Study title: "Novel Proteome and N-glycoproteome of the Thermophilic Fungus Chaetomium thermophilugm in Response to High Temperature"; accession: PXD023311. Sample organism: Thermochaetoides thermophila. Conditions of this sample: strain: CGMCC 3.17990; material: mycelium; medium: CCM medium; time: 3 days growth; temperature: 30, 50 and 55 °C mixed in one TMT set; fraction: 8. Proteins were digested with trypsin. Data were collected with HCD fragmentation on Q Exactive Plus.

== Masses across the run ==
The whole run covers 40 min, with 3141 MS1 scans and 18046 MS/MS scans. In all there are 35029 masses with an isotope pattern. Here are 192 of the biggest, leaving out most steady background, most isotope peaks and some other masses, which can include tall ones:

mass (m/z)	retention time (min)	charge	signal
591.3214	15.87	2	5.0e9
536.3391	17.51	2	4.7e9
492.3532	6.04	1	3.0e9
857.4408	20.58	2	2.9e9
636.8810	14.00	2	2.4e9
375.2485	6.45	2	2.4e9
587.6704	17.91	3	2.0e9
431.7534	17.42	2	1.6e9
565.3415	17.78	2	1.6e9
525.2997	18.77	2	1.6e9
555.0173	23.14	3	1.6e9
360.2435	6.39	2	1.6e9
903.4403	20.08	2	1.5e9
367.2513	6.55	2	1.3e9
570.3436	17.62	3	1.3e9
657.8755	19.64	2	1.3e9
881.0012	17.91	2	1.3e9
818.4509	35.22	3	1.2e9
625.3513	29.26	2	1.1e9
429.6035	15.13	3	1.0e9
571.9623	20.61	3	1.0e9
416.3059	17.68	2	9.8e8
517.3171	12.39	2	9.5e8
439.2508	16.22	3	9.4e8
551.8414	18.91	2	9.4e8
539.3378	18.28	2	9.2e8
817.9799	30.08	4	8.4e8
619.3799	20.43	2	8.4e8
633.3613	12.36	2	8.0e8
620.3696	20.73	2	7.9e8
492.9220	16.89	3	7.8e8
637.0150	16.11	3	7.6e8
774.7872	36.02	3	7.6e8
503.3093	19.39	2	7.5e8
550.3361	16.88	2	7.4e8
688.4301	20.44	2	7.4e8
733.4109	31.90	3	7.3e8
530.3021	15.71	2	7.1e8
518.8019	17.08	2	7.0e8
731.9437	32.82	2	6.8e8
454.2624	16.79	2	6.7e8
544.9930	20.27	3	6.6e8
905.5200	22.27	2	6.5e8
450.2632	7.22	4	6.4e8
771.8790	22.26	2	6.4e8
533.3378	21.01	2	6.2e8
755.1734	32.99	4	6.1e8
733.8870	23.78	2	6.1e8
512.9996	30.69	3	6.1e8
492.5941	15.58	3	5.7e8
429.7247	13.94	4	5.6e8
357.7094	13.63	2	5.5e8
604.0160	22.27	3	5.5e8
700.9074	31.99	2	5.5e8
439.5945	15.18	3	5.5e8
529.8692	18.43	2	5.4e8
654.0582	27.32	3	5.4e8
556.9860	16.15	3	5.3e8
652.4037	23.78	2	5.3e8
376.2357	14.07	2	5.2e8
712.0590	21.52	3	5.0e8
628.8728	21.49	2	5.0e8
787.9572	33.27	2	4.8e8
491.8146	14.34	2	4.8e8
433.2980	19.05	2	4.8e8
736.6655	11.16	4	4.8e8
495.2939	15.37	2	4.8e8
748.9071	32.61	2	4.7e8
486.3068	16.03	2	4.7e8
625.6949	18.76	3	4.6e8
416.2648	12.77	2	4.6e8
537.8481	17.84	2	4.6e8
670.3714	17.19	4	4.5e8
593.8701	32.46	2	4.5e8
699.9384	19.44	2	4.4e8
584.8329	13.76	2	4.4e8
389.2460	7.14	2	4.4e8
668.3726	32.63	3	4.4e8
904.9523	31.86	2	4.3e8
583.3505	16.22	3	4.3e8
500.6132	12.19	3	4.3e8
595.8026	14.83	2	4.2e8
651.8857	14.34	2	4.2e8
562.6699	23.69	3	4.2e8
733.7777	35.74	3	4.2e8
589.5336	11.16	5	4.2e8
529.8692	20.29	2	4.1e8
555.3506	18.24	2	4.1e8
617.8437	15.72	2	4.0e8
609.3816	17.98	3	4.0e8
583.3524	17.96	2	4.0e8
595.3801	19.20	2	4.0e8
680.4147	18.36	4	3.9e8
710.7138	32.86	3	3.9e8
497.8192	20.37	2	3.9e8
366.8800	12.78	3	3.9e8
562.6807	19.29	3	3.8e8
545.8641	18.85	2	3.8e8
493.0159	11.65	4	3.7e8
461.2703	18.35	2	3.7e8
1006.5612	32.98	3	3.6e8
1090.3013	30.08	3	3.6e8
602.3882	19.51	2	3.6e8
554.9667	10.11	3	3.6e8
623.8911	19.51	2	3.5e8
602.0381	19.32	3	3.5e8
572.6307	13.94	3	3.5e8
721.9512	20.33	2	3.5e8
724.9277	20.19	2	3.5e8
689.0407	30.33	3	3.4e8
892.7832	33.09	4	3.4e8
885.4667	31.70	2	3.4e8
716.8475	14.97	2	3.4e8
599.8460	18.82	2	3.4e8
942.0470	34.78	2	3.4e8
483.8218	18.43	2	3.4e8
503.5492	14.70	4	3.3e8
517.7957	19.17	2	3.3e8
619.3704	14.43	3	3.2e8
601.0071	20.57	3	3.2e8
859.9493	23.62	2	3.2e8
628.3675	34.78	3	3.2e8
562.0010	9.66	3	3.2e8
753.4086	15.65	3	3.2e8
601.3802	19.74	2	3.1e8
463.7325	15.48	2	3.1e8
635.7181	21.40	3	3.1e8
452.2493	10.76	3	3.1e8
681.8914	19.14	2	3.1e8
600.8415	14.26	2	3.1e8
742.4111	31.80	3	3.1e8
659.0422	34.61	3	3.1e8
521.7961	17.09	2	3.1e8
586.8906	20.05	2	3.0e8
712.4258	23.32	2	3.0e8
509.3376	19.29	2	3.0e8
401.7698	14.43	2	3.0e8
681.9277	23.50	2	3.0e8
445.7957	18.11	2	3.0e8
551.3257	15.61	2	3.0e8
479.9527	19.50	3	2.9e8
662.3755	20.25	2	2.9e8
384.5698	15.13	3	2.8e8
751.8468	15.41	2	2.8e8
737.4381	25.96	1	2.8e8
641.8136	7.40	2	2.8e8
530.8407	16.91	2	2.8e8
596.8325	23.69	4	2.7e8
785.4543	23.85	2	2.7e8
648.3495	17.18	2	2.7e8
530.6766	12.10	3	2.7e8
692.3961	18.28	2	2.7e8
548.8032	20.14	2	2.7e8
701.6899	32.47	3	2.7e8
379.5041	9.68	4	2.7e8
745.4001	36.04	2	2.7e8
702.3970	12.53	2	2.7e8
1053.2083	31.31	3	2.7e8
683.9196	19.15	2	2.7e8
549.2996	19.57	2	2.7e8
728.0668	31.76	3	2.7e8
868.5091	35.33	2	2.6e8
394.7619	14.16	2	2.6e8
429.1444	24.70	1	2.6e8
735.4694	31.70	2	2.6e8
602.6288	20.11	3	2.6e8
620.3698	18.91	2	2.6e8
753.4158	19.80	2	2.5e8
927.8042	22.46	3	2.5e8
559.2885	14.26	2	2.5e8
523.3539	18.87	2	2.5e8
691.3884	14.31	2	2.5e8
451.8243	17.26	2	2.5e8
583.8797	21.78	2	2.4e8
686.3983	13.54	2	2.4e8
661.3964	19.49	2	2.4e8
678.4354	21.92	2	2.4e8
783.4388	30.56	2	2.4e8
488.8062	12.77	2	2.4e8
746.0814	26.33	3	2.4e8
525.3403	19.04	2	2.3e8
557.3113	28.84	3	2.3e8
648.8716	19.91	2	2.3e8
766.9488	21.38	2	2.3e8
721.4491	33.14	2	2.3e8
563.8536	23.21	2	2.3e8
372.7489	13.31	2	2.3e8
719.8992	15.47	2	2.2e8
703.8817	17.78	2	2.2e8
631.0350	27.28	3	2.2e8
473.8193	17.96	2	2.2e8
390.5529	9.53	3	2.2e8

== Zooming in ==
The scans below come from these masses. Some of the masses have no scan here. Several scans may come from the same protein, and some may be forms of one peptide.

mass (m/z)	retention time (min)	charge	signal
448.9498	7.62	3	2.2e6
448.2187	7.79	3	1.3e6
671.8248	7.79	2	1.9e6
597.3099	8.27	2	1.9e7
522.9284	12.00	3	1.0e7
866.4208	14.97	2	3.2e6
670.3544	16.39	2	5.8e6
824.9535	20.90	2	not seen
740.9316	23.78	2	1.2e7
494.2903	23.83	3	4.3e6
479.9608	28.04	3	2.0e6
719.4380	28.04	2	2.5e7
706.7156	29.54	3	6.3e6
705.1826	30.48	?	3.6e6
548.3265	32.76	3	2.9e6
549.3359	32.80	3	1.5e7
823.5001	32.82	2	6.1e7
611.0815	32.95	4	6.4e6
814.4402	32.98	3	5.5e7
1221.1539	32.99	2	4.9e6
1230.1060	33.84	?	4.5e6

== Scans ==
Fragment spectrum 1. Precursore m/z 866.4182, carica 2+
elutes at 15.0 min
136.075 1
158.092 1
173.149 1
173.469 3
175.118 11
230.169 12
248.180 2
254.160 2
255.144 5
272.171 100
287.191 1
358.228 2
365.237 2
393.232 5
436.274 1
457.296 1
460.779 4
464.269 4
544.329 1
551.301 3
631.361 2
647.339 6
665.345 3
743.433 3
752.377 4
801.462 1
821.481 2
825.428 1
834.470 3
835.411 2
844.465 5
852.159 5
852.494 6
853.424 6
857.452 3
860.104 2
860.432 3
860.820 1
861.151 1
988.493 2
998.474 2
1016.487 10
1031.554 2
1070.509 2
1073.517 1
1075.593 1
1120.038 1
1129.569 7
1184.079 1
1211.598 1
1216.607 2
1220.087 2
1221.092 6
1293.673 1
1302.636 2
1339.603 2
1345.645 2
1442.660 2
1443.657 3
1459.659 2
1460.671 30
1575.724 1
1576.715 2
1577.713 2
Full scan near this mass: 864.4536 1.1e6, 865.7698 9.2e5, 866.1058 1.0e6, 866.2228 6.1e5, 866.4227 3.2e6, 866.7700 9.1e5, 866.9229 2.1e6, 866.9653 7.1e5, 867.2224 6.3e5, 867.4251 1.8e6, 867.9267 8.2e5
Fragment assignments: 136.075 is Y immonium; 158.092 is y1-NH3; 175.118 is y1; 230.169 is whole tag; 254.160 is y2-H2O; 255.144 is y2-NH3; 272.171 is y2; 365.237 is a1; 393.232 is b1; 436.274 is a2; 464.269 is b2; 551.301 is b3; 647.339 is b4-H2O; 665.345 is b4; 752.377 is b5; 825.428 is a6; 835.411 is b6-H2O; 853.424 is b6; 988.493 is a7; 998.474 is b7-H2O; 1016.487 is b7; 1129.569 is b8; 1216.607 is b9; 1339.603 is y12; 1345.645 is b10; 1442.660 is b11-H2O; 1443.657 is b11-NH3; 1460.671 is b11
What it could be:
#1 (+229.16)-YASNSTYISEDPR (0.99)
From: Glutamate--cysteine ligase (CTHT_0052390, G0SDN3, Chaetomium thermophilum)

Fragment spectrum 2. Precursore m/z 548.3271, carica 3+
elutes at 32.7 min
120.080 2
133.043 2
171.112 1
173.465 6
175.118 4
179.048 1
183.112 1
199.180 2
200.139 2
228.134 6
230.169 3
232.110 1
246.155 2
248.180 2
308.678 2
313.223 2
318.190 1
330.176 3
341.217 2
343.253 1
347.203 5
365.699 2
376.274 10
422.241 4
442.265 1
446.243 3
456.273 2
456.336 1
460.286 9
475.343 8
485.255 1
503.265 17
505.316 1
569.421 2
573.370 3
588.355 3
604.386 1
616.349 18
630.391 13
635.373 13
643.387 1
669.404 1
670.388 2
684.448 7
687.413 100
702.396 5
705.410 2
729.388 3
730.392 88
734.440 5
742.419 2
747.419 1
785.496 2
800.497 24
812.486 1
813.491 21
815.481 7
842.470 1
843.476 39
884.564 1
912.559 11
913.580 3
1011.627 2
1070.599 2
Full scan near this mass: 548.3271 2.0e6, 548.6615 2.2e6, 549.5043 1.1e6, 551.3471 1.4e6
Fragment assignments: 171.112 is int(GL); 175.118 is y1; 200.139 is int(LN-CO); 228.134 is int(LN); 230.169 is whole tag; 246.155 is y2; 330.176 is y3-NH3; 341.217 is int(LNL); 347.203 is y3; 446.243 is b2; 460.286 is y4; 485.255 is b3-H2O; 503.265 is b3; 573.370 is y5; 588.355 is a4; 616.349 is b4; 630.391 is y6; 669.404 is y7-H2O; 670.388 is y7-NH3; 687.413 is y7; 702.396 is a5; 730.392 is b5; 800.497 is y8; 815.481 is a6; 843.476 is b6; 913.580 is y9; 1070.599 is b9
What it could be:
#1 (+229.16)-SEGLNLIGGLITAR (0.99)
From: RNA polymerase II assembly factor Rtp1 C-terminal domain-containing protein (CTHT_0002900, G0RZG7, Chaetomium thermophilum)

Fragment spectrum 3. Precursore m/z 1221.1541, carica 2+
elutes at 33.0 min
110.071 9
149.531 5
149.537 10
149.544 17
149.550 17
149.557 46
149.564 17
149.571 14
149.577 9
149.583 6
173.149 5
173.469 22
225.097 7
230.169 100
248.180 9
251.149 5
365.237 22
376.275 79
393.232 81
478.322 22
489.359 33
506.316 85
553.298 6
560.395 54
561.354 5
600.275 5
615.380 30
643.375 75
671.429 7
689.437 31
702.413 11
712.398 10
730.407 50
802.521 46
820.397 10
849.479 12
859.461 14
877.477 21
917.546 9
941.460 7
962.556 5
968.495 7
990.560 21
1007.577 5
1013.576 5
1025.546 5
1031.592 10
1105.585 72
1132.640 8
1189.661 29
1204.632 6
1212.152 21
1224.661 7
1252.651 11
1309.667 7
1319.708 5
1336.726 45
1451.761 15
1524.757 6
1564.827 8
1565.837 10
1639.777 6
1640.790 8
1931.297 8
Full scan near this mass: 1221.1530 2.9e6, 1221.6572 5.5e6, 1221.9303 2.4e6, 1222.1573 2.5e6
Fragment assignments: 110.071 is H immonium; 225.097 is int(HS); 230.169 is whole tag; 251.149 is int(LH); 365.237 is a1; 376.275 is y1; 393.232 is b1; 478.322 is a2; 489.359 is y2; 506.316 is b2; 560.395 is y3; 615.380 is a3; 643.375 is b3; 671.429 is y4-H2O; 689.437 is y4; 702.413 is a4; 712.398 is b4-H2O; 730.407 is b4; 802.521 is y5; 820.397 is b12^2; 849.479 is a5; 859.461 is b5-H2O; 877.477 is b5; 917.546 is y6; 941.460 is b14^2; 968.495 is y15^2; 990.560 is b6; 1013.576 is y7-H2O; 1031.592 is y7; 1105.585 is b7; 1132.640 is y8; 1189.661 is y9; 1212.152 is parent-H2O^2; 1224.661 is a8; 1252.651 is b8; 1309.667 is b9; 1319.708 is y10-NH3; 1336.726 is y10; 1451.761 is y11; 1524.757 is b11; 1564.827 is y12; 1565.837 is y12+i; 1639.777 is b12; 1640.790 is b12+i
What it could be:
#1 (+229.16)-YLHSFLDFGTNDIEALK(+229.16) (0.99)
From: Globin-sensor domain-containing protein (CTHT_0003760, G0RZQ1, Chaetomium thermophilum)

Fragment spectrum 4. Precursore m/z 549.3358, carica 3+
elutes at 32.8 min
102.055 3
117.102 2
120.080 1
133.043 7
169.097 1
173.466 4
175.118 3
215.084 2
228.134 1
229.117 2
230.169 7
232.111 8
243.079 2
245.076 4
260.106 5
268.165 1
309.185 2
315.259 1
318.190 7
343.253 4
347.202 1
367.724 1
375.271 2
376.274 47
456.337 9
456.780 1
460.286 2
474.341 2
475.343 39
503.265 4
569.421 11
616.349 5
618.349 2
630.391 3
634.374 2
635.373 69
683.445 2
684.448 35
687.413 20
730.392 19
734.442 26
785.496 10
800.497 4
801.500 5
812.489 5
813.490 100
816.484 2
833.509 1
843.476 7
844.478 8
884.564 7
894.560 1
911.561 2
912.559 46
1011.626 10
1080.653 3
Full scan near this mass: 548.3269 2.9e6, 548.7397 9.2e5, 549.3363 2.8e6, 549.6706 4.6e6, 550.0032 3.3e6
Fragment assignments: 102.055 is E immonium; 175.118 is y1; 230.169 is whole tag; 347.202 is y3; 460.286 is y4; 503.265 is b3; 616.349 is b4; 630.391 is y6; 687.413 is y7; 730.392 is b5; 800.497 is y8; 801.500 is y8+i; 843.476 is b6; 844.478 is b6+i
What it could be:
#1 (+229.16)-SEGLNLIGGLITAR as its M+3 isotope (0.85)
From: RNA polymerase II assembly factor Rtp1 C-terminal domain-containing protein (CTHT_0002900, G0RZG7, Chaetomium thermophilum)

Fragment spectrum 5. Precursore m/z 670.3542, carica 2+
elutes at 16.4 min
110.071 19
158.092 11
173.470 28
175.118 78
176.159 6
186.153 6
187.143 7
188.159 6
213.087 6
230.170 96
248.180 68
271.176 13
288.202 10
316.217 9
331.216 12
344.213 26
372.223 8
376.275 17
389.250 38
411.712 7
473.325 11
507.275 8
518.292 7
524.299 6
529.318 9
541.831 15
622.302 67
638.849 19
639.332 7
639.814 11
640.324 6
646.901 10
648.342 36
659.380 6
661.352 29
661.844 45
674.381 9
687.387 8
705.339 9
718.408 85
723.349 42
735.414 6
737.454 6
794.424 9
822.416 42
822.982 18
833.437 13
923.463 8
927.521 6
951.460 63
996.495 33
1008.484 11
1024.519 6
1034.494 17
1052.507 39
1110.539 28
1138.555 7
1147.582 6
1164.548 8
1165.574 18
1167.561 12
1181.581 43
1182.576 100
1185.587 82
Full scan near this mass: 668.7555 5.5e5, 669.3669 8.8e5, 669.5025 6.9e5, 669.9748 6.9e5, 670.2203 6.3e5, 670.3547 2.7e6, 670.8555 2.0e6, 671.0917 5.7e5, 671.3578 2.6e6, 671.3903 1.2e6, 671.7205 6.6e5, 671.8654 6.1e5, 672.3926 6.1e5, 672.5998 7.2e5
Fragment assignments: 158.092 is y1-NH3; 175.118 is y1; 230.170 is whole tag; 271.176 is y2-NH3; 288.202 is y2; 316.217 is a1; 344.213 is b1; 372.223 is y3-NH3; 389.250 is y3; 507.275 is b2; 518.292 is y4; 622.302 is b3; 661.352 is parent-H2O^2; 661.844 is parent-NH3^2; 705.339 is b4-H2O; 718.408 is y6; 723.349 is b4; 794.424 is a5; 822.416 is b5; 833.437 is y7; 923.463 is a6; 951.460 is b6; 996.495 is y8; 1024.519 is a7; 1034.494 is b7-H2O; 1052.507 is b7; 1147.582 is b8-H2O
What it could be:
#1 (+229.16)-NYDTVETLR (0.99)
From: Tudor domain-containing protein (CTHT_0042500, G0SAJ4, Chaetomium thermophilum)

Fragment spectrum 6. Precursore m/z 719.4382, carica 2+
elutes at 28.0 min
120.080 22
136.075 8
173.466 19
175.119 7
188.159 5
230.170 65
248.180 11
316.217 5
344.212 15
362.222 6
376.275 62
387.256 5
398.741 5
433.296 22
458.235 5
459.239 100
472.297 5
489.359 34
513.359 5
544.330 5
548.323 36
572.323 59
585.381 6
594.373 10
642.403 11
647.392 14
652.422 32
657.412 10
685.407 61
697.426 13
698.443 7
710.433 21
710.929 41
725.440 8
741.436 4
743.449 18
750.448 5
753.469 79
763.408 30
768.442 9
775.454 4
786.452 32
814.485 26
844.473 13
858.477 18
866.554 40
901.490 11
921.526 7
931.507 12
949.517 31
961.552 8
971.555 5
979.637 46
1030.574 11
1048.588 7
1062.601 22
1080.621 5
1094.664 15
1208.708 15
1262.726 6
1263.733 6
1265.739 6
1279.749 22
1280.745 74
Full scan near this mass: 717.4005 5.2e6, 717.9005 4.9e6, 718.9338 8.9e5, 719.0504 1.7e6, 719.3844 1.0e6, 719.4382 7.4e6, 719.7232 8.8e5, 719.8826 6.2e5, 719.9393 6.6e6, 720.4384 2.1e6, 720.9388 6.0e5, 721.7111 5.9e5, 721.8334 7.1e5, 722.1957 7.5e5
Fragment assignments: 136.075 is Y immonium; 230.170 is whole tag; 316.217 is a1; 344.212 is b1; 376.275 is y1; 459.239 is b2; 489.359 is y2; 544.330 is a3; 572.323 is b3; 652.422 is y3; 657.412 is a4; 685.407 is b4; 710.433 is parent-H2O^2; 710.929 is parent-NH3^2; 753.469 is y4; 768.442 is b5-H2O; 786.452 is b5; 866.554 is y5; 921.526 is a6; 931.507 is b6-H2O; 949.517 is b6; 979.637 is y6; 1062.601 is b7; 1094.664 is y7
What it could be:
#1 (+229.16)-NDLITYLK(+229.16) (0.99)
From: Cytochrome c (CTHT_0002850, G0RZG2, Chaetomium thermophilum)

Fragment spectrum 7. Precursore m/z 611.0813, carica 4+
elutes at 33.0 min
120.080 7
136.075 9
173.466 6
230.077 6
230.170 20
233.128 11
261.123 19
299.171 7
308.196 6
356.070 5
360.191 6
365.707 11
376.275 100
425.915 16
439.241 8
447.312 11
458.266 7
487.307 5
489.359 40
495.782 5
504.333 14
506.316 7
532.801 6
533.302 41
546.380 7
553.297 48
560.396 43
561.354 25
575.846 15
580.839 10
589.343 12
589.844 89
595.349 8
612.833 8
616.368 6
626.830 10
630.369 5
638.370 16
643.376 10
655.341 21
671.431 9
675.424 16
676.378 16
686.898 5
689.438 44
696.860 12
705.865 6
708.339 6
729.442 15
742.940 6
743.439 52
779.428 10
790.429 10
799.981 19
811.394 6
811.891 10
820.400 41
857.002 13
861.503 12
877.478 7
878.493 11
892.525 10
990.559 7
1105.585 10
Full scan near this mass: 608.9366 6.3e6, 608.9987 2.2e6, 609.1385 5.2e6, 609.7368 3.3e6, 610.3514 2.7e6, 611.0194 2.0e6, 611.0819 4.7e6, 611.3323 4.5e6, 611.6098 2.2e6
Same neutral mass as scan 3, in a different charge state and at about the same time. Recurring here: scan 3's b5, b6, b7, b12^2, y1, y2, y3 and y4.
Fragment assignments: 120.080 is F immonium; 136.075 is Y immonium; 230.077 is int(ND); 230.170 is whole tag; 365.707 is b4^2; 376.275 is y1; 439.241 is b5^2; 489.359 is y2; 495.782 is b6^2; 506.316 is b2; 553.297 is b7^2; 560.396 is y3; 626.830 is b8^2; 643.376 is b3; 655.341 is b9^2; 671.431 is y4-H2O; 689.438 is y4; 696.860 is b10-H2O^2; 705.865 is b10^2; 811.394 is b12-H2O^2; 811.891 is b12-NH3^2; 820.400 is b12^2; 877.478 is b5; 990.559 is b6; 1105.585 is b7
What it could be:
#1 (+229.16)-YLHSFLDFGTNDIEALK(+229.16) (0.99)
From: Globin-sensor domain-containing protein (CTHT_0003760, G0RZQ1, Chaetomium thermophilum)
Probably co-isolated: (+229.16)-IWSYVYDEGLK(+229.16)/3 at m/z 611.00, with 546.380 is y3; 616.368 is b3; 675.424 is y4; 779.428 is b4; 878.493 is b5

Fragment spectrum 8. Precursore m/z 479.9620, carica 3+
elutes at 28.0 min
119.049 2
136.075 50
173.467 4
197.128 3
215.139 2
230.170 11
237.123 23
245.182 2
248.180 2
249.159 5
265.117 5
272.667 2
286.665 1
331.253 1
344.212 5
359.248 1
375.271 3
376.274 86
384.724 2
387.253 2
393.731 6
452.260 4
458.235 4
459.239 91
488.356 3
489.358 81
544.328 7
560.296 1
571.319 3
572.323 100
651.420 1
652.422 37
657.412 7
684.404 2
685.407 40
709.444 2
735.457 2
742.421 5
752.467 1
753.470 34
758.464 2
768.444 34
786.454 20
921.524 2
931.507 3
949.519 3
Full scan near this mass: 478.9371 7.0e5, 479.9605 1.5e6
The same neutral mass as scan 6, in a different charge state and at about the same time. Recurring here: that scan's b3, b4, b5, b6, y1, y2, y3 and y4.
Fragment assignments: 136.075 is Y immonium; 197.128 is int(IT-H2O); 215.139 is int(IT); 230.170 is whole tag; 237.123 is int(TY-CO); 245.182 is y2^2; 265.117 is int(TY); 344.212 is b1; 359.248 is y1-NH3; 376.274 is y1; 459.239 is b2; 489.358 is y2; 544.328 is a3; 572.323 is b3; 652.422 is y3; 657.412 is a4; 685.407 is b4; 735.457 is y4-H2O; 753.470 is y4; 758.464 is a5; 768.444 is b5-H2O; 786.454 is b5; 921.524 is a6; 931.507 is b6-H2O; 949.519 is b6
What it could be:
#1 (+229.16)-NDLITYLK(+229.16) (0.99)
From: Cytochrome c (CTHT_0002850, G0RZG2, Chaetomium thermophilum)

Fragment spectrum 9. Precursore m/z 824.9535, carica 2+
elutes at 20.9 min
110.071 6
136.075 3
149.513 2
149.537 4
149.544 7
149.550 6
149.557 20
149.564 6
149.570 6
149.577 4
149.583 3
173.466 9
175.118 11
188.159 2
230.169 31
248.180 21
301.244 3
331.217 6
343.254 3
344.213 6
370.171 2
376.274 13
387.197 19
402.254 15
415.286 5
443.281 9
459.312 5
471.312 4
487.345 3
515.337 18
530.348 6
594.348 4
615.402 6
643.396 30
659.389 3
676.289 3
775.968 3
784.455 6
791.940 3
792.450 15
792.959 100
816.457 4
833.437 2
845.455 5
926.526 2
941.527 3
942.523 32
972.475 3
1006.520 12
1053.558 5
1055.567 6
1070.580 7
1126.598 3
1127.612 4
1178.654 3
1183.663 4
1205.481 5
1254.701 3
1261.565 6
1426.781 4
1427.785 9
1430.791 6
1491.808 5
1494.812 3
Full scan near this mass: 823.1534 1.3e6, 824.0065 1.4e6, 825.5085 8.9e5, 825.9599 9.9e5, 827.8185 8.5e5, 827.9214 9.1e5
Fragment assignments: 230.169 is whole tag; 331.217 is b1; 376.274 is y1; 402.254 is b2; 459.312 is y2-CH4SO; 487.345 is a3; 515.337 is b3; 530.348 is y3-CH4SO; 594.348 is y3; 615.402 is a4; 643.396 is b4; 659.389 is y4-CH4SO; 792.959 is parent-CH4SO^2; 926.526 is b6; 942.523 is y6-CH4SO; 1006.520 is y6; 1055.567 is b7; 1070.580 is y7-CH4SO; 1126.598 is b8; 1183.663 is y8-CH4SO; 1254.701 is y9-CH4SO
What it could be:
#1 (+229.16)-TAIQPWEAM(+15.99)K(+229.16) (0.90)
From: Uncharacterized protein (CTHT_0042420, G0SAI6, Chaetomium thermophilum)

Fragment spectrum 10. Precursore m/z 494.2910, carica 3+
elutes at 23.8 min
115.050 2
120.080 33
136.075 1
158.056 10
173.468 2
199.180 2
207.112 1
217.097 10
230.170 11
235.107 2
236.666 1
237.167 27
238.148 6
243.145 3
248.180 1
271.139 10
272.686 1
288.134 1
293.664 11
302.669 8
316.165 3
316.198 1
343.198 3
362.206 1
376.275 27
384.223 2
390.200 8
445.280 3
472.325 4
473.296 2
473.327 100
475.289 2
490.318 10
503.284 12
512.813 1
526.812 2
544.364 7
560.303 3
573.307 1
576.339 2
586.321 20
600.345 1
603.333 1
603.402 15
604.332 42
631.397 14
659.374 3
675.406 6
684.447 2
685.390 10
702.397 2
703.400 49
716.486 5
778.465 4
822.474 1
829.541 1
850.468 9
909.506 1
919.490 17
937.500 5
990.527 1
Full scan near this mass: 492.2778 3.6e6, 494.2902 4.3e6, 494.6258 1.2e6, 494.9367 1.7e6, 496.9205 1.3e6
Fragment assignments: 120.080 is F immonium; 207.112 is int(FS-CO); 217.097 is int(FS-H2O); 230.170 is whole tag; 235.107 is int(FS); 237.167 is y2^2; 272.686 is y3^2; 316.198 is y4^2; 362.206 is a1; 376.275 is y1; 390.200 is b1; 473.327 is y2; 475.289 is a2; 503.284 is b2; 544.364 is y3; 576.339 is a3; 586.321 is b3-H2O; 604.332 is b3; 631.397 is y4; 675.406 is a4; 685.390 is b4-H2O; 703.400 is b4; 778.465 is y5; 822.474 is a5; 850.468 is b5; 909.506 is a6; 919.490 is b6-H2O; 937.500 is b6; 990.527 is b7-H2O
What it could be:
#1 (+229.16)-C(+57.02)ITVFSAPK(+229.16) (0.99)
From: Serine/threonine-protein phosphatase (CTHT_0028160, G0S7H5, Chaetomium thermophilum)

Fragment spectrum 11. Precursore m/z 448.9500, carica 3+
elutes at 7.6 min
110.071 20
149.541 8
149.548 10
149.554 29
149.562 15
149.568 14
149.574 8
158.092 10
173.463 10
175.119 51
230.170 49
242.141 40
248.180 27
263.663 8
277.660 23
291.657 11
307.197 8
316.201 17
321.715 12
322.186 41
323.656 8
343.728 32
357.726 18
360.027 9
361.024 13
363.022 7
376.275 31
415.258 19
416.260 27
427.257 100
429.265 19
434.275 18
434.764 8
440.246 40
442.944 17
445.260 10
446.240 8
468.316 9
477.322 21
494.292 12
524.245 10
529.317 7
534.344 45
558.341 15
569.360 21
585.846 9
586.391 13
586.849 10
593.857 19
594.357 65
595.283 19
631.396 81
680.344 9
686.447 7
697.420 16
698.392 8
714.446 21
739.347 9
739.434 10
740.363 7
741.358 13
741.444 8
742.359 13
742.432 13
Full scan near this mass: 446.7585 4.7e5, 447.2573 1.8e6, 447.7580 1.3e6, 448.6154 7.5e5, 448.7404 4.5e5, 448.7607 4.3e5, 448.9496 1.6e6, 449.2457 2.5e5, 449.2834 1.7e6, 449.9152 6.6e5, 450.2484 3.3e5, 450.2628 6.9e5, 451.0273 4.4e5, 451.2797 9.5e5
Fragment assignments: 230.170 is whole tag; 307.197 is y4-H2O^2; 316.201 is y4^2; 357.726 is b4^2; 376.275 is y1; 434.764 is b6^2; 442.944 is parent-H2O^3; 468.316 is b2-NH3; 477.322 is y2; 534.344 is y3; 569.360 is b3-NH3; 586.391 is b3; 631.396 is y4; 686.447 is a4; 697.420 is b4-NH3; 714.446 is b4; 741.444 is y5-H2O; 742.432 is y5-NH3
What it could be:
#1 (+229.16)-RVTQPGTK(+229.16) (0.99)
From: Small ribosomal subunit protein mS37 (CTHT_0019770, G0S359, Chaetomium thermophilum)

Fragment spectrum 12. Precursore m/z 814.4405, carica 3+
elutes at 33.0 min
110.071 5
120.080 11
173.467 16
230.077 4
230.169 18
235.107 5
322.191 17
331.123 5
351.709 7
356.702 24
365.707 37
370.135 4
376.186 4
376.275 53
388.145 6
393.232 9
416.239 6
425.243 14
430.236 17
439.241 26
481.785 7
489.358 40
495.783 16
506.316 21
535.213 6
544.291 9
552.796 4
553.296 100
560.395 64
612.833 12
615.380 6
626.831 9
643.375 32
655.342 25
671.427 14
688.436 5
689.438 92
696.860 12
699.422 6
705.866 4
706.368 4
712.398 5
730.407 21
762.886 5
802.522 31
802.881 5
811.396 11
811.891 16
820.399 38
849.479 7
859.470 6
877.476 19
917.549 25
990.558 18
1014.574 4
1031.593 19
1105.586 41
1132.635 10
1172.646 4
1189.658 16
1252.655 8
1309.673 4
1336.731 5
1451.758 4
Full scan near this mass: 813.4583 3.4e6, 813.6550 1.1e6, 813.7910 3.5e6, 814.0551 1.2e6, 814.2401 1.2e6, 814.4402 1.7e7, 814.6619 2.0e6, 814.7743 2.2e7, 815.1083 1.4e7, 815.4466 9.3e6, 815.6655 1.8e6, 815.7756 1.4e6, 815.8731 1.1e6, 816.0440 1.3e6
The same neutral mass as scan 7, in a different charge state and at about the same time. Recurring here: that scan's b8^2, b9^2, b10^2, b12^2, y1, y2, y3 and y4.
Fragment assignments: 110.071 is H immonium; 120.080 is F immonium; 230.077 is int(ND); 230.169 is whole tag; 235.107 is int(SF); 322.191 is b3^2; 331.123 is int(TND); 356.702 is b4-H2O^2; 365.707 is b4^2; 376.186 is int(FLD); 376.275 is y1; 388.145 is int(GTND); 393.232 is b1; 430.236 is b5-H2O^2; 439.241 is b5^2; 489.358 is y2; 495.783 is b6^2; 506.316 is b2; 544.291 is b7-H2O^2; 553.296 is b7^2; 560.395 is y3; 615.380 is a3; 626.831 is b8^2; 643.375 is b3; 655.342 is b9^2; 671.427 is y4-H2O; 689.438 is y4; 696.860 is b10-H2O^2; 705.866 is b10^2; 706.368 is b10^2+i; 712.398 is b4-H2O; 730.407 is b4; 762.886 is b11^2; 802.522 is y5; 811.396 is b12-H2O^2; 811.891 is b12-NH3^2; 820.399 is b12^2; 849.479 is a5; 859.470 is b5-H2O; 877.476 is b5; 917.549 is y6; 990.558 is b6; 1014.574 is y7-NH3; 1031.593 is y7; 1105.586 is b7; 1132.635 is y8; 1189.658 is y9; 1252.655 is b8; 1309.673 is b9; 1336.731 is y10; 1451.758 is y11
What it could be:
#1 (+229.16)-YLHSFLDFGTNDIEALK(+229.16) (0.99)
From: Globin-sensor domain-containing protein (CTHT_0003760, G0RZQ1, Chaetomium thermophilum)

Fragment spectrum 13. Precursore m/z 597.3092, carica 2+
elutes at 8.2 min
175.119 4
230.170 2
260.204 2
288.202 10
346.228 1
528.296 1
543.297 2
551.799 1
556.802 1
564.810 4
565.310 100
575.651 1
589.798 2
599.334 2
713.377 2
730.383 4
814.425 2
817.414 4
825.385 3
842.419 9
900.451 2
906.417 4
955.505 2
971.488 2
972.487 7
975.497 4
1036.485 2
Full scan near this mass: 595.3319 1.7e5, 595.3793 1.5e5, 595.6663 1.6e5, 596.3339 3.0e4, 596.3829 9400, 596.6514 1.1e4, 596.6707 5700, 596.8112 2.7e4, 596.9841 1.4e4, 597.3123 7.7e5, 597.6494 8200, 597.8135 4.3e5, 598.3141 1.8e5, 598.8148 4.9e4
Fragment assignments: 175.119 is y1; 230.170 is whole tag; 288.202 is y2; 528.296 is b4-CH4SO; 565.310 is parent-CH4SO^2; 599.334 is b5-CH4SO; 713.377 is b6-CH4SO; 730.383 is y7; 817.414 is y8; 842.419 is b7-CH4SO; 906.417 is b7; 955.505 is b8-CH4SO
What it could be:
#1 (+229.16)-M(+15.99)SGAANEIR (0.90)
From: 1-acyl-sn-glycerol-3-phosphate acyltransferase (CTHT_0070190, G0SHJ0, Chaetomium thermophilum)

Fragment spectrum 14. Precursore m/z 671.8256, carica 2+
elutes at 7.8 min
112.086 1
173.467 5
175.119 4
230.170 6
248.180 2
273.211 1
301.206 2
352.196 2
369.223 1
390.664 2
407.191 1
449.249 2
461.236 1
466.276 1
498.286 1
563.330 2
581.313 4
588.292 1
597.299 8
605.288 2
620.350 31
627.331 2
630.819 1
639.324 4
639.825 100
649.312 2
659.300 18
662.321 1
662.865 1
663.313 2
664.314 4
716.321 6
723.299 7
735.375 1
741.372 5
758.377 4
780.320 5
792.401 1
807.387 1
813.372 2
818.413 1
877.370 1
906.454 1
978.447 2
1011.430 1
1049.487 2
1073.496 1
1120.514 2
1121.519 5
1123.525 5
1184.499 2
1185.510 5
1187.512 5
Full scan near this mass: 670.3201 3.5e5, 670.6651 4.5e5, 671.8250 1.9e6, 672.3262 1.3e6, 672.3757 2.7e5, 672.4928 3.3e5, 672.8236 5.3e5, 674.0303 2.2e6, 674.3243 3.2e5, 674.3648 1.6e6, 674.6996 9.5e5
Fragment assignments: 112.086 is R-NH3 immonium; 175.119 is y1; 230.170 is whole tag; 273.211 is a1; 301.206 is b1; 352.196 is y3-NH3; 369.223 is y3; 449.249 is y4-NH3; 461.236 is b2; 466.276 is y4; 563.330 is y5; 620.350 is y6; 639.825 is parent-CH4SO^2; 659.300 is b4-CH4SO; 663.313 is parent-NH3^2; 716.321 is b5-CH4SO; 723.299 is b4; 735.375 is y7; 780.320 is b5; 813.372 is b6-CH4SO; 818.413 is y8-CH4SO; 877.370 is b6; 978.447 is y9-CH4SO
What it could be:
#1 (+229.16)-AC(+57.02)M(+15.99)DGPPPPR (0.99)
From: Small ribosomal subunit protein mS37 (CTHT_0019770, G0S359, Chaetomium thermophilum)

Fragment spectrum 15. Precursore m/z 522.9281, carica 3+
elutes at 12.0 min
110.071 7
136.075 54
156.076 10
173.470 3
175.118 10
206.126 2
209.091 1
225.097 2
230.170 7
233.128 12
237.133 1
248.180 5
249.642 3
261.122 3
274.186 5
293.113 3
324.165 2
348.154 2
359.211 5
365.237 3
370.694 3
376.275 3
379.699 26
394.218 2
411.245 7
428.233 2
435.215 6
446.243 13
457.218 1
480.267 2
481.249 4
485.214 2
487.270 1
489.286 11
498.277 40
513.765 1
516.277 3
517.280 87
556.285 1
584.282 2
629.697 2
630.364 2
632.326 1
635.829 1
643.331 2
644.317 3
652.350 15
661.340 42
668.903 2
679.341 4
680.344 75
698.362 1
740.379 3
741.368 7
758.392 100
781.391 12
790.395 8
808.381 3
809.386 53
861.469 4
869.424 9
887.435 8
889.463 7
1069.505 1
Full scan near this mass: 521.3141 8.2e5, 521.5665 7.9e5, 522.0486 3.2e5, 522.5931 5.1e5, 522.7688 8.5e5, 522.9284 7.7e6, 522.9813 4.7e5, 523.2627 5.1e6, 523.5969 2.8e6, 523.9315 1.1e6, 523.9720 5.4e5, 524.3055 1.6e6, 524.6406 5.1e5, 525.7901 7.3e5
Fragment assignments: 110.071 is H immonium; 136.075 is Y immonium; 175.118 is y1; 206.126 is y3^2; 225.097 is int(SH); 230.170 is whole tag; 233.128 is int(PY-CO); 237.133 is int(HV); 249.642 is y4^2; 261.122 is int(PY); 274.186 is y2; 293.113 is int(YE); 324.165 is int(SHV); 348.154 is int(PYS); 359.211 is b1; 370.694 is y6-H2O^2; 379.699 is y6^2; 394.218 is y3-NH3; 411.245 is y3; 428.233 is b2-H2O; 435.215 is y7-H2O^2; 446.243 is b2; 480.267 is y4-H2O; 481.249 is y4-NH3; 485.214 is int(PYSH); 489.286 is a3; 498.277 is y4; 517.280 is b3; 584.282 is int(PYSHV); 643.331 is y5-H2O; 644.317 is y5-NH3; 652.350 is a4; 661.340 is y5; 680.344 is b4; 740.379 is y6-H2O; 741.368 is y6-NH3; 758.392 is y6; 781.391 is a5; 809.386 is b5; 869.424 is y7-H2O; 887.435 is y7; 1069.505 is b7
What it could be:
#1 (+229.16)-ESAYEPYSHVR (0.99)
From: Integral membrane protein (CTHT_0053270, G0SDW8, Chaetomium thermophilum)

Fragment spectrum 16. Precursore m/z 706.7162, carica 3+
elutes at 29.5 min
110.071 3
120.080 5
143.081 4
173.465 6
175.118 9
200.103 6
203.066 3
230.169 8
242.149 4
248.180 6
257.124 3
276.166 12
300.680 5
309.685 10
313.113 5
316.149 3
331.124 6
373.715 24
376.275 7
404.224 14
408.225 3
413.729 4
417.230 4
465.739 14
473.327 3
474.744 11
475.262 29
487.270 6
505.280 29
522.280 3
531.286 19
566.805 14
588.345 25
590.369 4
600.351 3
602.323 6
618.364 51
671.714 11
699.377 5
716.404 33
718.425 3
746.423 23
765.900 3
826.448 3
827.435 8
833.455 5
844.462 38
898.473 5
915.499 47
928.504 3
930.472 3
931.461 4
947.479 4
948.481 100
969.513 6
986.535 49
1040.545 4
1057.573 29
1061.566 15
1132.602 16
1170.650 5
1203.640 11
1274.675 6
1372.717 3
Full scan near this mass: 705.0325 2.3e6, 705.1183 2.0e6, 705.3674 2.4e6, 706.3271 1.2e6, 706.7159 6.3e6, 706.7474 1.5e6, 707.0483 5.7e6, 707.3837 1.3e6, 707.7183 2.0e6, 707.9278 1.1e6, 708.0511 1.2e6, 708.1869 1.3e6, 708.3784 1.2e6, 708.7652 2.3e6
Fragment assignments: 143.081 is int(AA); 175.118 is y1; 200.103 is int(AQ); 203.066 is int(SD); 230.169 is whole tag; 242.149 is int(LQ); 257.124 is int(QQ); 276.166 is y2; 313.113 is int(QSD-H2O); 316.149 is int(SDL); 331.124 is int(QSD); 404.224 is y3; 413.729 is y7-H2O^2; 475.262 is y4; 487.270 is b3-H2O; 505.280 is b3; 588.345 is y5; 590.369 is a4; 600.351 is b4-H2O; 618.364 is b4; 699.377 is y6-NH3; 716.404 is y6; 718.425 is a5; 746.423 is b5; 826.448 is y7-H2O; 827.435 is y7-NH3; 833.455 is b6; 844.462 is y7; 898.473 is y8-NH3; 915.499 is y8; 930.472 is b7-H2O; 931.461 is b7-NH3; 948.481 is b7; 969.513 is y9-NH3; 986.535 is y9; 1040.545 is y10-NH3; 1057.573 is y10; 1061.566 is b8; 1132.602 is b9; 1170.650 is y11; 1203.640 is b10; 1274.675 is b11; 1372.717 is y13
What it could be:
#1 (+229.16)-SSTLQSDLAAAQQLAQTR (0.99)
From: GRIP domain-containing protein (CTHT_0011310, G0S0U9, Chaetomium thermophilum)

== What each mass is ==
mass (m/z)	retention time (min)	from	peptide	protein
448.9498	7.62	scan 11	(+229.16)-RVTQPGTK(+229.16)	Small ribosomal subunit protein mS37 (G0S359)
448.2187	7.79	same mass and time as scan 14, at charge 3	(+229.16)-AC(+57.02)M(+15.99)DGPPPPR	Small ribosomal subunit protein mS37 (G0S359)
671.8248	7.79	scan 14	(+229.16)-AC(+57.02)M(+15.99)DGPPPPR	Small ribosomal subunit protein mS37 (G0S359)
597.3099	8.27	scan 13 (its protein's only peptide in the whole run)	(+229.16)-M(+15.99)SGAANEIR	1-acyl-sn-glycerol-3-phosphate acyltransferase (G0SHJ0) (rests on one peptide)
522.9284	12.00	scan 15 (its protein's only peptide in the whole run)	(+229.16)-ESAYEPYSHVR	Integral membrane protein (G0SDW8) (rests on one peptide)
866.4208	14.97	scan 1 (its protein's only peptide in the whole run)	(+229.16)-YASNSTYISEDPR	Glutamate--cysteine ligase (G0SDN3) (rests on one peptide)
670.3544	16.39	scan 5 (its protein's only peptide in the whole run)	(+229.16)-NYDTVETLR	Tudor domain-containing protein (G0SAJ4) (rests on one peptide)
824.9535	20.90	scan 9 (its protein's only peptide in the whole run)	(+229.16)-TAIQPWEAM(+15.99)K(+229.16)	Uncharacterized protein (G0SAI6) (rests on one peptide)
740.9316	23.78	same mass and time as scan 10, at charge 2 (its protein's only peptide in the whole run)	(+229.16)-C(+57.02)ITVFSAPK(+229.16)	Serine/threonine-protein phosphatase (G0S7H5) (rests on one peptide)
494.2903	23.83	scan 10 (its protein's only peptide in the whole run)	(+229.16)-C(+57.02)ITVFSAPK(+229.16)	Serine/threonine-protein phosphatase (G0S7H5) (rests on one peptide)
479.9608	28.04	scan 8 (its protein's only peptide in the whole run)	(+229.16)-NDLITYLK(+229.16)	Cytochrome c (G0RZG2) (rests on one peptide)
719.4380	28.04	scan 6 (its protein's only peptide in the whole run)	(+229.16)-NDLITYLK(+229.16)	Cytochrome c (G0RZG2) (rests on one peptide)
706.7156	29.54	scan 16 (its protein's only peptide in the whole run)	(+229.16)-SSTLQSDLAAAQQLAQTR	GRIP domain-containing protein (G0S0U9) (rests on one peptide)
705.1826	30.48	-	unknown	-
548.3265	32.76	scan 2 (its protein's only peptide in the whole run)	(+229.16)-SEGLNLIGGLITAR	RNA polymerase II assembly factor Rtp1 C-terminal domain-containing protein (G0RZG7) (rests on one peptide)
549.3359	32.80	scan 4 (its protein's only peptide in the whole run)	(+229.16)-SEGLNLIGGLITAR as its M+3 isotope	RNA polymerase II assembly factor Rtp1 C-terminal domain-containing protein (G0RZG7) (rests on one peptide)
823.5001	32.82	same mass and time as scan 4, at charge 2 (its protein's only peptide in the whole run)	(+229.16)-SEGLNLIGGLITAR as its M+3 isotope	RNA polymerase II assembly factor Rtp1 C-terminal domain-containing protein (G0RZG7) (rests on one peptide)
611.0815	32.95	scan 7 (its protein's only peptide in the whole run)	(+229.16)-YLHSFLDFGTNDIEALK(+229.16)	Globin-sensor domain-containing protein (G0RZQ1) (rests on one peptide)
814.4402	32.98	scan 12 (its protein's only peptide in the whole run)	(+229.16)-YLHSFLDFGTNDIEALK(+229.16)	Globin-sensor domain-containing protein (G0RZQ1) (rests on one peptide)
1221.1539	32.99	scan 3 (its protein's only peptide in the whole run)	(+229.16)-YLHSFLDFGTNDIEALK(+229.16)	Globin-sensor domain-containing protein (G0RZQ1) (rests on one peptide)
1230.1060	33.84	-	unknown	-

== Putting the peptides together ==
- Scans 11 and 14: 2 peptides of Small ribosomal subunit protein mS37 (CTHT_0019770, G0S359, Chaetomium thermophilum). These scans cover residues 58-67 and 83-90 of its 92 residues.